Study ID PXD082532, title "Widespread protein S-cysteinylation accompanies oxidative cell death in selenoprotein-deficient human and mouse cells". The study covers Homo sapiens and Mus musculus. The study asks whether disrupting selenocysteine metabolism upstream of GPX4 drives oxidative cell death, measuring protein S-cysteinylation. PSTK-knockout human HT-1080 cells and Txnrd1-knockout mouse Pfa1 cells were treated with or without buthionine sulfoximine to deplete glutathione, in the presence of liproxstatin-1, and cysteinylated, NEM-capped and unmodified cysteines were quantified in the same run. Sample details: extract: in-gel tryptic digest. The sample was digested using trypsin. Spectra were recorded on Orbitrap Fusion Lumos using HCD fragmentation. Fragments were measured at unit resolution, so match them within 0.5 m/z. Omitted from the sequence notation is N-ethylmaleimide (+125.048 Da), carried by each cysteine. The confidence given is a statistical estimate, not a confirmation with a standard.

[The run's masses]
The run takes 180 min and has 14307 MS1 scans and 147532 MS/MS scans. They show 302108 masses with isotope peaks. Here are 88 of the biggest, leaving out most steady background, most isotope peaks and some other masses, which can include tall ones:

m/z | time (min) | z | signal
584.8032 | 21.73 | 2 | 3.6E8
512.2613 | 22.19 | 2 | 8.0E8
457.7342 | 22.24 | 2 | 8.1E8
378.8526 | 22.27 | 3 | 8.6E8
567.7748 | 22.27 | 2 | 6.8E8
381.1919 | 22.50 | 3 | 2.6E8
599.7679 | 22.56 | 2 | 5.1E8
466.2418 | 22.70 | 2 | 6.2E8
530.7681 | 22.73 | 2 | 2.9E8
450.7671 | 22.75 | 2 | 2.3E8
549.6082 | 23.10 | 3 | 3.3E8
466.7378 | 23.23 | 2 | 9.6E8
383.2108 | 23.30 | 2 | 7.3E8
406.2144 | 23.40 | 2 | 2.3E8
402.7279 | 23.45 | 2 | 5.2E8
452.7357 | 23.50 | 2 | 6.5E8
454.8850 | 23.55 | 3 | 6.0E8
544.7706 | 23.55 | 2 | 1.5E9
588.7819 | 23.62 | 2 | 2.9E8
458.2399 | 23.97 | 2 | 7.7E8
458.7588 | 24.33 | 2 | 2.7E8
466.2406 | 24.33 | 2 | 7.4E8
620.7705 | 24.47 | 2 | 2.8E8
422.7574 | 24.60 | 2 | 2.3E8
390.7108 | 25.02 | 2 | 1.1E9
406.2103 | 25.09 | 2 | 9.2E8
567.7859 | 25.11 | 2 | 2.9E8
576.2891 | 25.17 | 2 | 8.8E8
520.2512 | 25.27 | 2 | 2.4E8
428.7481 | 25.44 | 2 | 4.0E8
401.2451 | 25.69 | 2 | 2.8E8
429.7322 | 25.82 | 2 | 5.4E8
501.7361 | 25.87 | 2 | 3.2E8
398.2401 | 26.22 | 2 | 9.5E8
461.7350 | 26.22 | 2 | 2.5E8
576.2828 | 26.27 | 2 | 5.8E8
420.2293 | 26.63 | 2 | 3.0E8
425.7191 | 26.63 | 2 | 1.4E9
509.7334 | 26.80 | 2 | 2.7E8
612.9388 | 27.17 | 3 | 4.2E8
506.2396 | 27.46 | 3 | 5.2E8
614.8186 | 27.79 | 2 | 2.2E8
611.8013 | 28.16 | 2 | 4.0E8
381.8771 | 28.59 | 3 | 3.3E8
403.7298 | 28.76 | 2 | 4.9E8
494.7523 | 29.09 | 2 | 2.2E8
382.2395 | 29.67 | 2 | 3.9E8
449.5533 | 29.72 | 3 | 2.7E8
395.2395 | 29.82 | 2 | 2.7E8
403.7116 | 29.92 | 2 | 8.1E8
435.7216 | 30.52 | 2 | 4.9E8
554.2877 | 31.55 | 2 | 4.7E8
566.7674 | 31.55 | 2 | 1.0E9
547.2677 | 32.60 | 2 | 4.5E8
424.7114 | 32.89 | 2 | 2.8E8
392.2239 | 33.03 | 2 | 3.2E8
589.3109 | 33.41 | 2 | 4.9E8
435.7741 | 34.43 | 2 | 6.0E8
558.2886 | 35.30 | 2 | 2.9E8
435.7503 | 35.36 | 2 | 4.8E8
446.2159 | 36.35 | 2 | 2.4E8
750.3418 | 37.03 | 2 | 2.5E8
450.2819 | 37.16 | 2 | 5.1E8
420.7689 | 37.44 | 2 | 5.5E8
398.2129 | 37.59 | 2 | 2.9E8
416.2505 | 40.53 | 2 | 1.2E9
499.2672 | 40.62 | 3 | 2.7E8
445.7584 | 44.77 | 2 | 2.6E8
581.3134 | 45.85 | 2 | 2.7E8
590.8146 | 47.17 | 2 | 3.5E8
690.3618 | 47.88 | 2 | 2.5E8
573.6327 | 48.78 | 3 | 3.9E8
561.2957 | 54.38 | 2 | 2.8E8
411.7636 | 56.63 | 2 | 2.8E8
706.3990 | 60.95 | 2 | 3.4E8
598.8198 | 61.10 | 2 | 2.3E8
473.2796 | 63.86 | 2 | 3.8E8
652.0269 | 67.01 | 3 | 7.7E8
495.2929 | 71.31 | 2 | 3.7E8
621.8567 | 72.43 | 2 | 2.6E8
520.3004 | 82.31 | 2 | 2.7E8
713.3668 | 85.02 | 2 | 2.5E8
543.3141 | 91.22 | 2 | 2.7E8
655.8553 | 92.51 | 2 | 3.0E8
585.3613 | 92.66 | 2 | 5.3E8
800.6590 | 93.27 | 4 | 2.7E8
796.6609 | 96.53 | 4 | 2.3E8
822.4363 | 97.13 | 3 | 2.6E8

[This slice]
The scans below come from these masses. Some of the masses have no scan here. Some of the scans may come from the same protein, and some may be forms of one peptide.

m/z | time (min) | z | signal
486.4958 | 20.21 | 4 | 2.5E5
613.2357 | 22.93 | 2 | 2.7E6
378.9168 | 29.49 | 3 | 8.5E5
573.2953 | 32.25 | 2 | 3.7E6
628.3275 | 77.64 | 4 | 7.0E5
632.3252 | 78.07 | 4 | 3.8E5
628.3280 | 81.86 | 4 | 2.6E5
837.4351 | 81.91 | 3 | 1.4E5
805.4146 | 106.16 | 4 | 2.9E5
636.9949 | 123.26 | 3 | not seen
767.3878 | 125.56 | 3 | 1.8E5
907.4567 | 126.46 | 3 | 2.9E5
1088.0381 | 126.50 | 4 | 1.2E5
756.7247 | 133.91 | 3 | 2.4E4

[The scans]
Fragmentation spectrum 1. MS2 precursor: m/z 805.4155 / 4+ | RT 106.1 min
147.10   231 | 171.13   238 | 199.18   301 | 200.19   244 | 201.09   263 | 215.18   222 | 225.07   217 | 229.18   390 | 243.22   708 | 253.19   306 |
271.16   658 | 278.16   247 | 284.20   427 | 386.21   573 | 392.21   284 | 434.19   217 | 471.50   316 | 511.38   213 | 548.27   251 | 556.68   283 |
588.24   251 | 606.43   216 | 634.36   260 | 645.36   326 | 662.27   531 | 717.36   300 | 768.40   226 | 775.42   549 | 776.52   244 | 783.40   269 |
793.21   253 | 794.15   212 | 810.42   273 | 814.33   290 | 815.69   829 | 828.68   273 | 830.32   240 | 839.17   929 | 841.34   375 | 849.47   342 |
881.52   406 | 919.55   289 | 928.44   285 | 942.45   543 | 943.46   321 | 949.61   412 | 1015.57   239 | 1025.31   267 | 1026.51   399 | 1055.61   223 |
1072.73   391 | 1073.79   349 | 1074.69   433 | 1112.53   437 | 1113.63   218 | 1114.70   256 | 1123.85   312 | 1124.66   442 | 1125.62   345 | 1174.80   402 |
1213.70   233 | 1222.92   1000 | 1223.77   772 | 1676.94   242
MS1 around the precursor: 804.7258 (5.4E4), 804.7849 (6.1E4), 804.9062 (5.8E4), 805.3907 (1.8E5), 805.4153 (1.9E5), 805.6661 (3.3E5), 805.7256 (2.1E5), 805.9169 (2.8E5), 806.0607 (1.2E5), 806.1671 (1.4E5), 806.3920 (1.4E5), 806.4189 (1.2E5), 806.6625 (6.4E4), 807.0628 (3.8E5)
Proposed peptide: (ac)-LDYNNIPTVVFSHPPIGTVGLTEDEAIHK
Confidence: leaning
Source protein: Glutathione reductase, mitochondrial (GSR, P00390, Homo sapiens), if the peptide is right
Interpreted peaks: {"y1": 147.10, "y3(2+)": 199.18, "a2": 243.22, "b2": 271.16, "y2": 284.20, "b3": 434.19, "b4": 548.27, "y11(2+)": 606.43, "y18(3+) or a5": 634.36, "b5": 662.27, "b6": 775.42, "b6+i": 776.52, "y22(3+)": 783.40, "y23(3+)": 815.69, "y16(2+)": 839.17, "y7": 841.34, "y8": 942.45, "y8+i": 943.46, "y19-H2O(2+)": 1015.57, "y9": 1055.61, "y10": 1112.53, "y10+i": 1113.63, "y21-H2O(2+)": 1114.70, "y21(2+)": 1123.85, "y23-H2O(2+)": 1213.70, "y23(2+)": 1222.92, "y16": 1676.94}

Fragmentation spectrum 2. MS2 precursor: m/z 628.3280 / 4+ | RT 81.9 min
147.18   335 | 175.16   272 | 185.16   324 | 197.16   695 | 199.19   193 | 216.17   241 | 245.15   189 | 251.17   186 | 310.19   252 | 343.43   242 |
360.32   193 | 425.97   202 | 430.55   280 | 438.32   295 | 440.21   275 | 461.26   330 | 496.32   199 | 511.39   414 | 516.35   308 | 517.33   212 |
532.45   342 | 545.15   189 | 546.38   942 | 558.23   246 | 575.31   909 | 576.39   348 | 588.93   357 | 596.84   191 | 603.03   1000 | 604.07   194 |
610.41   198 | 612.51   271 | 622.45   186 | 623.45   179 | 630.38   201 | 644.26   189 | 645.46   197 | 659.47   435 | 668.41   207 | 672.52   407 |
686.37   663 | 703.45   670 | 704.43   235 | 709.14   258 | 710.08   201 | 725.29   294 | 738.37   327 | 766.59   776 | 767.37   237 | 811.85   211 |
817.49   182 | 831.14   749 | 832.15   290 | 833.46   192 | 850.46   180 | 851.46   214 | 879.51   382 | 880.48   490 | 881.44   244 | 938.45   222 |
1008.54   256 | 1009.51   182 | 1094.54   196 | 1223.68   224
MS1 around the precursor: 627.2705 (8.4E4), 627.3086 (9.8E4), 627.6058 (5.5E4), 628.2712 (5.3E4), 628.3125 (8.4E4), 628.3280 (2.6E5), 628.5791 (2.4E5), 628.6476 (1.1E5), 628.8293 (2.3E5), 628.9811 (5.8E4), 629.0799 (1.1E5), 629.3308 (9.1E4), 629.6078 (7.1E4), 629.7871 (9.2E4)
Proposed peptide: (+26)-LGIQTDDKGHIIVDEFQNTNVK
Confidence: fairly confident
Source protein: Glutathione reductase, mitochondrial (GSR, P00390, Homo sapiens)
Interpreted peaks: {"y1": 147.18, "b2": 197.16, "b3": 310.19, "y3": 360.32, "y7(2+)": 425.97, "b4": 438.32, "b12(3+) or b8-H2O(2+)": 440.21, "y4": 461.26, "b14(3+) or a5": 511.39, "b10(2+)": 546.38, "y5": 575.31, "y5+i": 576.39, "b11(2+)": 603.03, "b12(2+)": 659.47, "y6": 703.45, "y6+i": 704.43, "b13(2+)": 709.14, "b14(2+)": 766.59, "b15(2+)": 831.14, "y7-NH3": 833.46, "y7": 850.46, "b8-H2O": 879.51, "b8-NH3": 880.48, "b8-NH3+i": 881.44, "y9": 1094.54}

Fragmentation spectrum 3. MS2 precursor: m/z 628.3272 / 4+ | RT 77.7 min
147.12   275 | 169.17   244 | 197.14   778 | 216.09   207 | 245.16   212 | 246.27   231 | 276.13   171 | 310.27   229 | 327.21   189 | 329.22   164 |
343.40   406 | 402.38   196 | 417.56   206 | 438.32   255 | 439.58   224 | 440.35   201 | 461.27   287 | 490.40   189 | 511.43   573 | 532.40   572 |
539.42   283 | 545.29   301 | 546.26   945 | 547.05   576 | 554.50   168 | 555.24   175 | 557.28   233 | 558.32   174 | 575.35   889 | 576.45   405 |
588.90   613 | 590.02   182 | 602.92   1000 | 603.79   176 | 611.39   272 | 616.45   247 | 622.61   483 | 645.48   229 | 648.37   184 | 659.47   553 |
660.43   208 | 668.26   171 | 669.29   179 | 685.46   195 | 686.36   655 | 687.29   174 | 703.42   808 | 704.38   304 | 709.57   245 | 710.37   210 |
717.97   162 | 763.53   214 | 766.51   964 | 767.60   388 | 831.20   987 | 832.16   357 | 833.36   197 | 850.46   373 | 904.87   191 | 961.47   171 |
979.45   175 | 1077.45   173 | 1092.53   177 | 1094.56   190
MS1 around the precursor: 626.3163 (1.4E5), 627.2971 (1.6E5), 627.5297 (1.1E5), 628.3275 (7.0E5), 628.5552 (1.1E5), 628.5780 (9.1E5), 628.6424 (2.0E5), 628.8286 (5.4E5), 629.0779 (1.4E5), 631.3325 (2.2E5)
The same precursor as scan 2, but 4 min earlier. Recurring here: that scan's b14(2+), b15(2+), y1, y4, y5, y6, y7 and y9.
Proposed peptide: (+26)-LGIQTDDKGHIIVDEFQNTNVK
Confidence: leaning
Source protein: Glutathione reductase, mitochondrial (GSR, P00390, Homo sapiens), if the peptide is right
Interpreted peaks: {"y1": 147.12, "a2": 169.17, "b2": 197.14, "y2": 246.27, "b3": 310.27, "b4": 438.32, "y4": 461.27, "y8(2+)": 490.40, "b5": 539.42, "b10(2+)": 546.26, "y5-H2O": 557.28, "y5": 575.35, "y5+i": 576.45, "b11(2+)": 602.92, "b12(2+)": 659.47, "y6": 703.42, "y6+i": 704.38, "b19(3+)": 717.97, "b14(2+)": 766.51, "b15(2+)": 831.20, "y7": 850.46, "y8-H2O": 961.47, "y8": 979.45, "y9-NH3": 1077.45, "y9": 1094.56}

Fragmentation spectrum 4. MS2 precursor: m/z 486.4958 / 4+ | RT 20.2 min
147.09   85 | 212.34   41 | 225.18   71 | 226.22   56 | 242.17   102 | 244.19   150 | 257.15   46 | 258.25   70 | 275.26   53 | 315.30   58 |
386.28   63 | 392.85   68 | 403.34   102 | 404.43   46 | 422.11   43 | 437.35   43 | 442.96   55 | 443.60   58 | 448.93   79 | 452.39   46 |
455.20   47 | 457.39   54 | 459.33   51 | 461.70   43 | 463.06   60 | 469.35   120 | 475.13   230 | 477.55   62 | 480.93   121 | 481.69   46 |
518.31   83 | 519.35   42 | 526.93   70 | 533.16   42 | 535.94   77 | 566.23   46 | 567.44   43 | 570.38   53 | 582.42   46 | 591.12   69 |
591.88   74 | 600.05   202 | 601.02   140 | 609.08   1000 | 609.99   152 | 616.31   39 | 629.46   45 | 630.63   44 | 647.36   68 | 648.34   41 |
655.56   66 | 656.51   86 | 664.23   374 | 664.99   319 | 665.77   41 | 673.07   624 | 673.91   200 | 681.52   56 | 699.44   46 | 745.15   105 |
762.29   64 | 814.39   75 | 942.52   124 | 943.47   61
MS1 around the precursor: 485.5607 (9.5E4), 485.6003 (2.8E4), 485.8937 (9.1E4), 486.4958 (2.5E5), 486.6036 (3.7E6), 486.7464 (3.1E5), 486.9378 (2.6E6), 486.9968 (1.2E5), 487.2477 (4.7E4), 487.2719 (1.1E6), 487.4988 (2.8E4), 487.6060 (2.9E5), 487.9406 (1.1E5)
Proposed peptide: (pyro)-QIDGIGSGVNFQLNNQQK
Confidence: tentative
Not ruled out: KENAELM(ox)QKLSSYEQK isolated at M+1 (doubtful)
Source protein: F-box only protein 4 (Fbxo4, Q8CHQ0, Mus musculus), if the peptide is right
Interpreted peaks for the leading candidate: {"y1": 147.09, "b2": 225.18, "y2": 275.26, "y3-NH3": 386.28, "y3": 403.34}

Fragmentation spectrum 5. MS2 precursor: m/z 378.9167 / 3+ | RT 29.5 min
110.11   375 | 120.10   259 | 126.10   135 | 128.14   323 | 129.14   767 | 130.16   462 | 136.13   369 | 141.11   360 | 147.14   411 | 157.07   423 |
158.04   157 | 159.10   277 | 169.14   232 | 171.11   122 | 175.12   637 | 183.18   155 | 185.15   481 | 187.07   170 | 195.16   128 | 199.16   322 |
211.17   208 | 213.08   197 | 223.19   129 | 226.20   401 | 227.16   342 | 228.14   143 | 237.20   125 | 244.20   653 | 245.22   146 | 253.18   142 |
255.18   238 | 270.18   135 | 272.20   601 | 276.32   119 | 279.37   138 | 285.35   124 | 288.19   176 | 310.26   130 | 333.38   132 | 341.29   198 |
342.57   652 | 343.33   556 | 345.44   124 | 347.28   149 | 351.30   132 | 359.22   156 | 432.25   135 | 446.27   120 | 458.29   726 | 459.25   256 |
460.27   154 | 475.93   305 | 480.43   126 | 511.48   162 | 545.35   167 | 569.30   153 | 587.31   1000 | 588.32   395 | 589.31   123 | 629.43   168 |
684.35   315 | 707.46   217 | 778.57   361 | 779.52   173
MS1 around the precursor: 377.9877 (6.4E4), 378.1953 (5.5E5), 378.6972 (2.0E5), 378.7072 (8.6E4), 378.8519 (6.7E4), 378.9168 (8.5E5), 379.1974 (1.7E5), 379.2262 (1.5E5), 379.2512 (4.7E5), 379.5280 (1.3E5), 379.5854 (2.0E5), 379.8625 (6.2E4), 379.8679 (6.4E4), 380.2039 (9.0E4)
Proposed peptide: LAGVLVKHGIK
Confidence: leaning
Source protein: Acyl-CoA synthetase short-chain family member 3, mitochondrial (ACSS3, Q9H6R3, Homo sapiens), if the peptide is right
Interpreted peaks: {"imm. H": 110.11, "y1-H2O": 129.14, "y1": 147.14, "a2": 157.07, "b2": 185.15, "y9(2+)": 475.93, "y10(2+)": 511.48}

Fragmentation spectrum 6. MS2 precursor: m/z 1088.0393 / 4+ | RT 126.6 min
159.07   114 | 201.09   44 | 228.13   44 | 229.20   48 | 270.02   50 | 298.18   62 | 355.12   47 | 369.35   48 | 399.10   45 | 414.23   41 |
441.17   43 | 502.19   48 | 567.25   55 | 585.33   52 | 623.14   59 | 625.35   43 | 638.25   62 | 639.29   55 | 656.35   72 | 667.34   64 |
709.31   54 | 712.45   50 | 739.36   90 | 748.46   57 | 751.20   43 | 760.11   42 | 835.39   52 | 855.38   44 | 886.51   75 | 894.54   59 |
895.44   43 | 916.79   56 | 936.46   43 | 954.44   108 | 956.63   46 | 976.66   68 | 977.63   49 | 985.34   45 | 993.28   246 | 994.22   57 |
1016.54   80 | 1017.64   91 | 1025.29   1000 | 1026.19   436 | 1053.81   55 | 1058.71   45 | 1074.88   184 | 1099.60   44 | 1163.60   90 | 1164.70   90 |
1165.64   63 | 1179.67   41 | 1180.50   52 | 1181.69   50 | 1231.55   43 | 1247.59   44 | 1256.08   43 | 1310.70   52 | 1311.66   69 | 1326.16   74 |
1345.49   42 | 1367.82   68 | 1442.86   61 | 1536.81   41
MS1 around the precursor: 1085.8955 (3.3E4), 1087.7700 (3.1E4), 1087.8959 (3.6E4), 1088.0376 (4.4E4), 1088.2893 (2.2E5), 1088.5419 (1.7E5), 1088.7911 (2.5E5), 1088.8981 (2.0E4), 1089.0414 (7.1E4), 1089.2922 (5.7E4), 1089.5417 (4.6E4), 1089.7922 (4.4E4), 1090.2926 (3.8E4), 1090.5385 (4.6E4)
Proposed peptide: unidentified

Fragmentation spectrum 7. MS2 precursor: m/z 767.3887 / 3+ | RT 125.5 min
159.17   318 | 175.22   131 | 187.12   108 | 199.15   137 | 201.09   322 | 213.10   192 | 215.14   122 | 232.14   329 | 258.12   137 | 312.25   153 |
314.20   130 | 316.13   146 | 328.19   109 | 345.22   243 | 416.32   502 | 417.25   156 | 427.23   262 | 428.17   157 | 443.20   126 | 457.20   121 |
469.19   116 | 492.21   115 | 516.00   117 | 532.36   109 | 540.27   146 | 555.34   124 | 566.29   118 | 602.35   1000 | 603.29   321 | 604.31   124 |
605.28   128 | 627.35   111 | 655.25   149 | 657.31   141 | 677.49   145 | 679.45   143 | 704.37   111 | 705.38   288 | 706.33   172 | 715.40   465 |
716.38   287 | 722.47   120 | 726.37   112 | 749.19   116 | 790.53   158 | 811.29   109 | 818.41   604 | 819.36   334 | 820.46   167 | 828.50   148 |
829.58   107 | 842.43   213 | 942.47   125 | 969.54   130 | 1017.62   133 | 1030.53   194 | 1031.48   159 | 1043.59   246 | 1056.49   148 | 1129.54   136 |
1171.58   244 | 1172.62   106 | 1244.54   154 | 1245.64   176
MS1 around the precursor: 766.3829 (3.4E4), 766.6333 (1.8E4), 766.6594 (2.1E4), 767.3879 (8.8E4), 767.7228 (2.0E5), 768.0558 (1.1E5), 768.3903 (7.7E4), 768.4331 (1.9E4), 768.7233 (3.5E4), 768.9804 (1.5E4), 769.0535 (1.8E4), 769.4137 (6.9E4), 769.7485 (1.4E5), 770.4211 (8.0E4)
Proposed peptide: LPVM(ox)TM(ox)IPDVDCLLWAIGR
Confidence: confident
Source protein: Glutathione reductase, mitochondrial (GSR, P00390, Homo sapiens)
Interpreted peaks: {"imm. W": 159.17, "y1": 175.22, "y2-NH3": 215.14, "y2": 232.14, "y3-NH3": 328.19, "y3": 345.22, "y4": 416.32, "y4+i": 417.25, "b4": 457.20, "b9(2+)": 516.00, "b5-H2O": 540.27, "y5": 602.35, "y5+i": 603.29, "b6": 705.38, "b6+i": 706.33, "y6": 715.40, "b7": 818.41, "b7+i": 819.36, "y7": 828.50, "b16-H2O(2+)": 969.54, "b9": 1030.53, "b9+i": 1031.48, "y8": 1056.49, "b10": 1129.54, "y9": 1171.58, "y9+i": 1172.62, "b11": 1244.54}

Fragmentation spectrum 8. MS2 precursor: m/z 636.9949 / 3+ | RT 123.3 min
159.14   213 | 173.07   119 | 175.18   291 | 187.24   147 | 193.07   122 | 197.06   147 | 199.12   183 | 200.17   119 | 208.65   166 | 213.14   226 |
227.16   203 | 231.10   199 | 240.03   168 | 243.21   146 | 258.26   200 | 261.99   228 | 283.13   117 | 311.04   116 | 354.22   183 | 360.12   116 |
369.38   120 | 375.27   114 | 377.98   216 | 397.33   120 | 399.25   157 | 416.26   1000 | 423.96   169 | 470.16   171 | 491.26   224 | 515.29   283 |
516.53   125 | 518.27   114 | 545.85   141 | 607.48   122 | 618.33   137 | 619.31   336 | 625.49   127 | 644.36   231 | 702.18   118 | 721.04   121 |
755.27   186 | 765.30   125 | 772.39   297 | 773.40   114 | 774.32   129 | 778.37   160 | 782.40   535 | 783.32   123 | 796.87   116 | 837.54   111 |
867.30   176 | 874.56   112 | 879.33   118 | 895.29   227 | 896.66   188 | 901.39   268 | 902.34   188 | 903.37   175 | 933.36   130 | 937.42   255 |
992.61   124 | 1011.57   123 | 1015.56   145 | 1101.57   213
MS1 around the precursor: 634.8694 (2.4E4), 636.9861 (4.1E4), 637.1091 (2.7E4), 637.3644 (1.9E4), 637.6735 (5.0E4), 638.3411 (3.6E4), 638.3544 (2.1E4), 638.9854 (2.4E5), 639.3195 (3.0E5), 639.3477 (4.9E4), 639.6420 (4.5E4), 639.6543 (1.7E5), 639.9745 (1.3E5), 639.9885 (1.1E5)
Proposed peptide: (ac)-TSFIQYLLEQEVPGSR
Confidence: fairly confident
Source protein: EH domain-containing protein 2 (EHD2, Q9NZN4, Homo sapiens)
Interpreted peaks: {"y1": 175.18, "y4(2+)": 208.65, "b2": 231.10, "y5(2+)": 258.26, "b3-H2O": 360.12, "y4": 416.26, "b4": 491.26, "y5": 515.29, "b5": 619.31, "y6": 644.36, "b6-NH3": 765.30, "y7": 772.39, "y7+i": 773.40, "b6": 782.40, "b6+i": 783.32, "y8": 901.39, "y8+i": 902.34}

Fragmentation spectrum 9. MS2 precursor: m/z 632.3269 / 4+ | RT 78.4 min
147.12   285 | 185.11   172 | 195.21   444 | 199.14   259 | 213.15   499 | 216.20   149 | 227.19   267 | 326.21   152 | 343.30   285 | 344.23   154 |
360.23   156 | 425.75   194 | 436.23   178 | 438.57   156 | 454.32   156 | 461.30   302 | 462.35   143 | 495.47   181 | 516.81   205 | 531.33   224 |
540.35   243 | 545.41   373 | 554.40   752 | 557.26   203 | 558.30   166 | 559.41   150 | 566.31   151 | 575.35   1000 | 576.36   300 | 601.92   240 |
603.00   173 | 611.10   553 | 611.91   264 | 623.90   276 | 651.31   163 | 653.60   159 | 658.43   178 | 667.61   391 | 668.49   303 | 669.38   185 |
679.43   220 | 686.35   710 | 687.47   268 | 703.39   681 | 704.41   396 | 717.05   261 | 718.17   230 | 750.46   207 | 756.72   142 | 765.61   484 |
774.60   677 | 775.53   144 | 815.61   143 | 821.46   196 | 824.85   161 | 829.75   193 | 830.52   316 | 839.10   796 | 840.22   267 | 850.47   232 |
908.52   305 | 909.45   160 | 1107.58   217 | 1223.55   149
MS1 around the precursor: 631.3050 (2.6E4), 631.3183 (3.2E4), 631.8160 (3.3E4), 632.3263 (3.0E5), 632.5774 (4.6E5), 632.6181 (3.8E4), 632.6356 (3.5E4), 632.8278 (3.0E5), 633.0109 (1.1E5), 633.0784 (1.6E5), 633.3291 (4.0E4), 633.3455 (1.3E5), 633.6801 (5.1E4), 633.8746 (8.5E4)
Compared with scan 2, this peptide measures about 16.00 Da heavier. Recurring here: scan 2's y1, y3, y4, y5, y6, y7 and y7(2+). Shifted by that mass, divided by the ion's charge: that scan's b2 to 213.15, b3 to 326.21, b4 to 454.32, b10(2+) to 554.40, b11(2+) to 611.10.
Proposed peptide: (ac)-LGIQTDDKGHIIVDEFQNTNVK
Confidence: fairly confident
Source protein: Glutathione reductase, mitochondrial (GSR, P00390, Homo sapiens)
Interpreted peaks: {"y1": 147.12, "a2": 185.11, "b2-H2O": 195.21, "b2": 213.15, "b3": 326.21, "y3": 360.23, "y7(2+)": 425.75, "b4-H2O": 436.23, "b4": 454.32, "y4": 461.30, "b10(2+)": 554.40, "y5": 575.35, "y5+i": 576.36, "b11-H2O(2+)": 601.92, "b11(2+)": 611.10, "b12-H2O(2+) or y17(3+)": 658.43, "b12(2+)": 667.61, "y6": 703.39, "y6+i": 704.41, "b13(2+)": 717.05, "b14-H2O(2+)": 765.61, "b14(2+)": 774.60, "b15(2+)": 839.10, "y7": 850.47, "b10": 1107.58}

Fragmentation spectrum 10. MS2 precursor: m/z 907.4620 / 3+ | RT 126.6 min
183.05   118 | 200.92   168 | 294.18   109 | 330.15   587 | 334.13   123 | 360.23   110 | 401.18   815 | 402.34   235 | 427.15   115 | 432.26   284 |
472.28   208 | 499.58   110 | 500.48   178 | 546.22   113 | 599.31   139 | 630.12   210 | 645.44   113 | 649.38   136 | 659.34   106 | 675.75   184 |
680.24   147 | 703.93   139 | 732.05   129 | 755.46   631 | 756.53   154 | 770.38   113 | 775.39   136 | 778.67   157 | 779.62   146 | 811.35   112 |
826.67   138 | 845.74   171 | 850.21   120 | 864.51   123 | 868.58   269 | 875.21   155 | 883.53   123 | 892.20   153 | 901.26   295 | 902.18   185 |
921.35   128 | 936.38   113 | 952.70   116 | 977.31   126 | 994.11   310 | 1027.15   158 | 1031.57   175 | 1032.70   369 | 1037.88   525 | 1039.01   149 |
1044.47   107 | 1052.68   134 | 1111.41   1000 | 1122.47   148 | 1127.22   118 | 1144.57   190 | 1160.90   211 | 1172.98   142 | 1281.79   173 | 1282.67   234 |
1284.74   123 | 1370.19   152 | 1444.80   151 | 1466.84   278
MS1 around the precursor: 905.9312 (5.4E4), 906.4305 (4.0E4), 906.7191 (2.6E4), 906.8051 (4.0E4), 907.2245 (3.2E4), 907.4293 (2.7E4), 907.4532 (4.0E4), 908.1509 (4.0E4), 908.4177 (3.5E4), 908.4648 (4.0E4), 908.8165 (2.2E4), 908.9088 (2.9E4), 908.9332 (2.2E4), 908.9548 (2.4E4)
Proposed peptide: (pyro)-QAFAVFSGELDQYHLYLPLIQER
Confidence: confident
Source protein: Protein DOP1B (DOP1B, Q9Y3R5, Homo sapiens)
Interpreted peaks: {"b2": 183.05, "b3": 330.15, "b4": 401.18, "b4+i": 402.34, "y3": 432.26, "a5": 472.28, "y6": 755.46, "y6+i": 756.53, "b15(2+)": 845.74, "y7": 868.58, "y14(2+)": 901.26, "y16(2+)": 994.11, "y8": 1031.57, "y17(2+)": 1037.88, "y18(2+)": 1111.41, "y9": 1144.57, "y19(2+)": 1160.90, "y10": 1281.79, "y11": 1444.80}

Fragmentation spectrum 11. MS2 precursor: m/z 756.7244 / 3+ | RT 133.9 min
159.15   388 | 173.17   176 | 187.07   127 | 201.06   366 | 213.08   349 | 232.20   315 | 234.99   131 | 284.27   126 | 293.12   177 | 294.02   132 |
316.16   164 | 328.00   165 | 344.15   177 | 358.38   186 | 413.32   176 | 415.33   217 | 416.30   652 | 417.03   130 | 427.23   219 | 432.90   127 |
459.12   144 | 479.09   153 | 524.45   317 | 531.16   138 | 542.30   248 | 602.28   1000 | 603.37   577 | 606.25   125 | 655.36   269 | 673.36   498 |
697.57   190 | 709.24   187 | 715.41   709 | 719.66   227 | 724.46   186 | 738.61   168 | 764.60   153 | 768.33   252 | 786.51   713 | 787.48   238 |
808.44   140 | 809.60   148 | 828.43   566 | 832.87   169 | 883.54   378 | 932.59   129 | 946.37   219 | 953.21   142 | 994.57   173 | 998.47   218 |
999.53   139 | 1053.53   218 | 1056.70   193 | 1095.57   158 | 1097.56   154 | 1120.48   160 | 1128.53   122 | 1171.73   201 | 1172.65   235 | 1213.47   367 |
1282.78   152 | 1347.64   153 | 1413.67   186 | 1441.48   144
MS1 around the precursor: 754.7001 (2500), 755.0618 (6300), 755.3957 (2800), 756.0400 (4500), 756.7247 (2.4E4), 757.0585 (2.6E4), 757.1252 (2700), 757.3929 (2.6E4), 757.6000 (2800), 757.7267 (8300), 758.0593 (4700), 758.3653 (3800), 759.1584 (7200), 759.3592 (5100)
Against scan 7, this peptide measures about 31.99 Da lighter. The peaks in common include that scan's y2, y4, y5, y6, y7, y8 and y9. Shifted by that mass: scan 7's b6 to 673.36, b7 to 786.51, b9 to 998.47, b10 to 1097.56.
Proposed peptide: LPVMTMIPDVDCLLWAIGR
Confidence: confident
Source protein: Glutathione reductase, mitochondrial (GSR, P00390, Homo sapiens)
Interpreted peaks: {"imm. W": 159.15, "y3(2+)": 173.17, "y2": 232.20, "y6(2+)": 358.38, "y4": 416.30, "b5": 542.30, "y5": 602.28, "b6-H2O": 655.36, "b6": 673.36, "y6": 715.41, "b13-H2O(2+) or b7-H2O": 768.33, "b7": 786.51, "b7+i": 787.48, "y7": 828.43, "b8": 883.54, "b9": 998.47, "b9+i": 999.53, "y8": 1056.70, "b10": 1097.56, "y9": 1171.73}

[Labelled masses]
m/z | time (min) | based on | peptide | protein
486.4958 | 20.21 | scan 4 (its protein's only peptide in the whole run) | (pyro)-QIDGIGSGVNFQLNNQQK (uncertain) | Fbxo4, if the peptide is right (rests on one peptide)
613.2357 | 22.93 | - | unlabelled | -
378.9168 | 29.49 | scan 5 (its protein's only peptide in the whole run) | LAGVLVKHGIK (uncertain) | ACSS3, if the peptide is right (rests on one peptide)
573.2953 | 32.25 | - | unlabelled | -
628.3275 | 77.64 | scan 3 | (+26)-LGIQTDDKGHIIVDEFQNTNVK (uncertain) | GSR, if the peptide is right
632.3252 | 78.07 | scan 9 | (ac)-LGIQTDDKGHIIVDEFQNTNVK | GSR
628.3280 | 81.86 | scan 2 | (+26)-LGIQTDDKGHIIVDEFQNTNVK | GSR
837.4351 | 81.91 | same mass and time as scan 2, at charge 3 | (+26)-LGIQTDDKGHIIVDEFQNTNVK | GSR
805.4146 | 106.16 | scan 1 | (ac)-LDYNNIPTVVFSHPPIGTVGLTEDEAIHK (uncertain) | GSR, if the peptide is right
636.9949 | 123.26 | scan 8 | (ac)-TSFIQYLLEQEVPGSR | EHD2
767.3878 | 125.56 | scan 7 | LPVM(ox)TM(ox)IPDVDCLLWAIGR | GSR
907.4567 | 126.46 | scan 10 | (pyro)-QAFAVFSGELDQYHLYLPLIQER | DOP1B
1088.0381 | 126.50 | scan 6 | unlabelled | -
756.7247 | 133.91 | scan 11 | LPVMTMIPDVDCLLWAIGR | GSR

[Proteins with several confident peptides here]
- Scans 2, 7, 9 and 11: 2 peptides of Glutathione reductase, mitochondrial (GSR, P00390, Homo sapiens). These scans cover residues 317-335 and 347-368 of its 522 residues. Scans 1 and 3 may belong here too.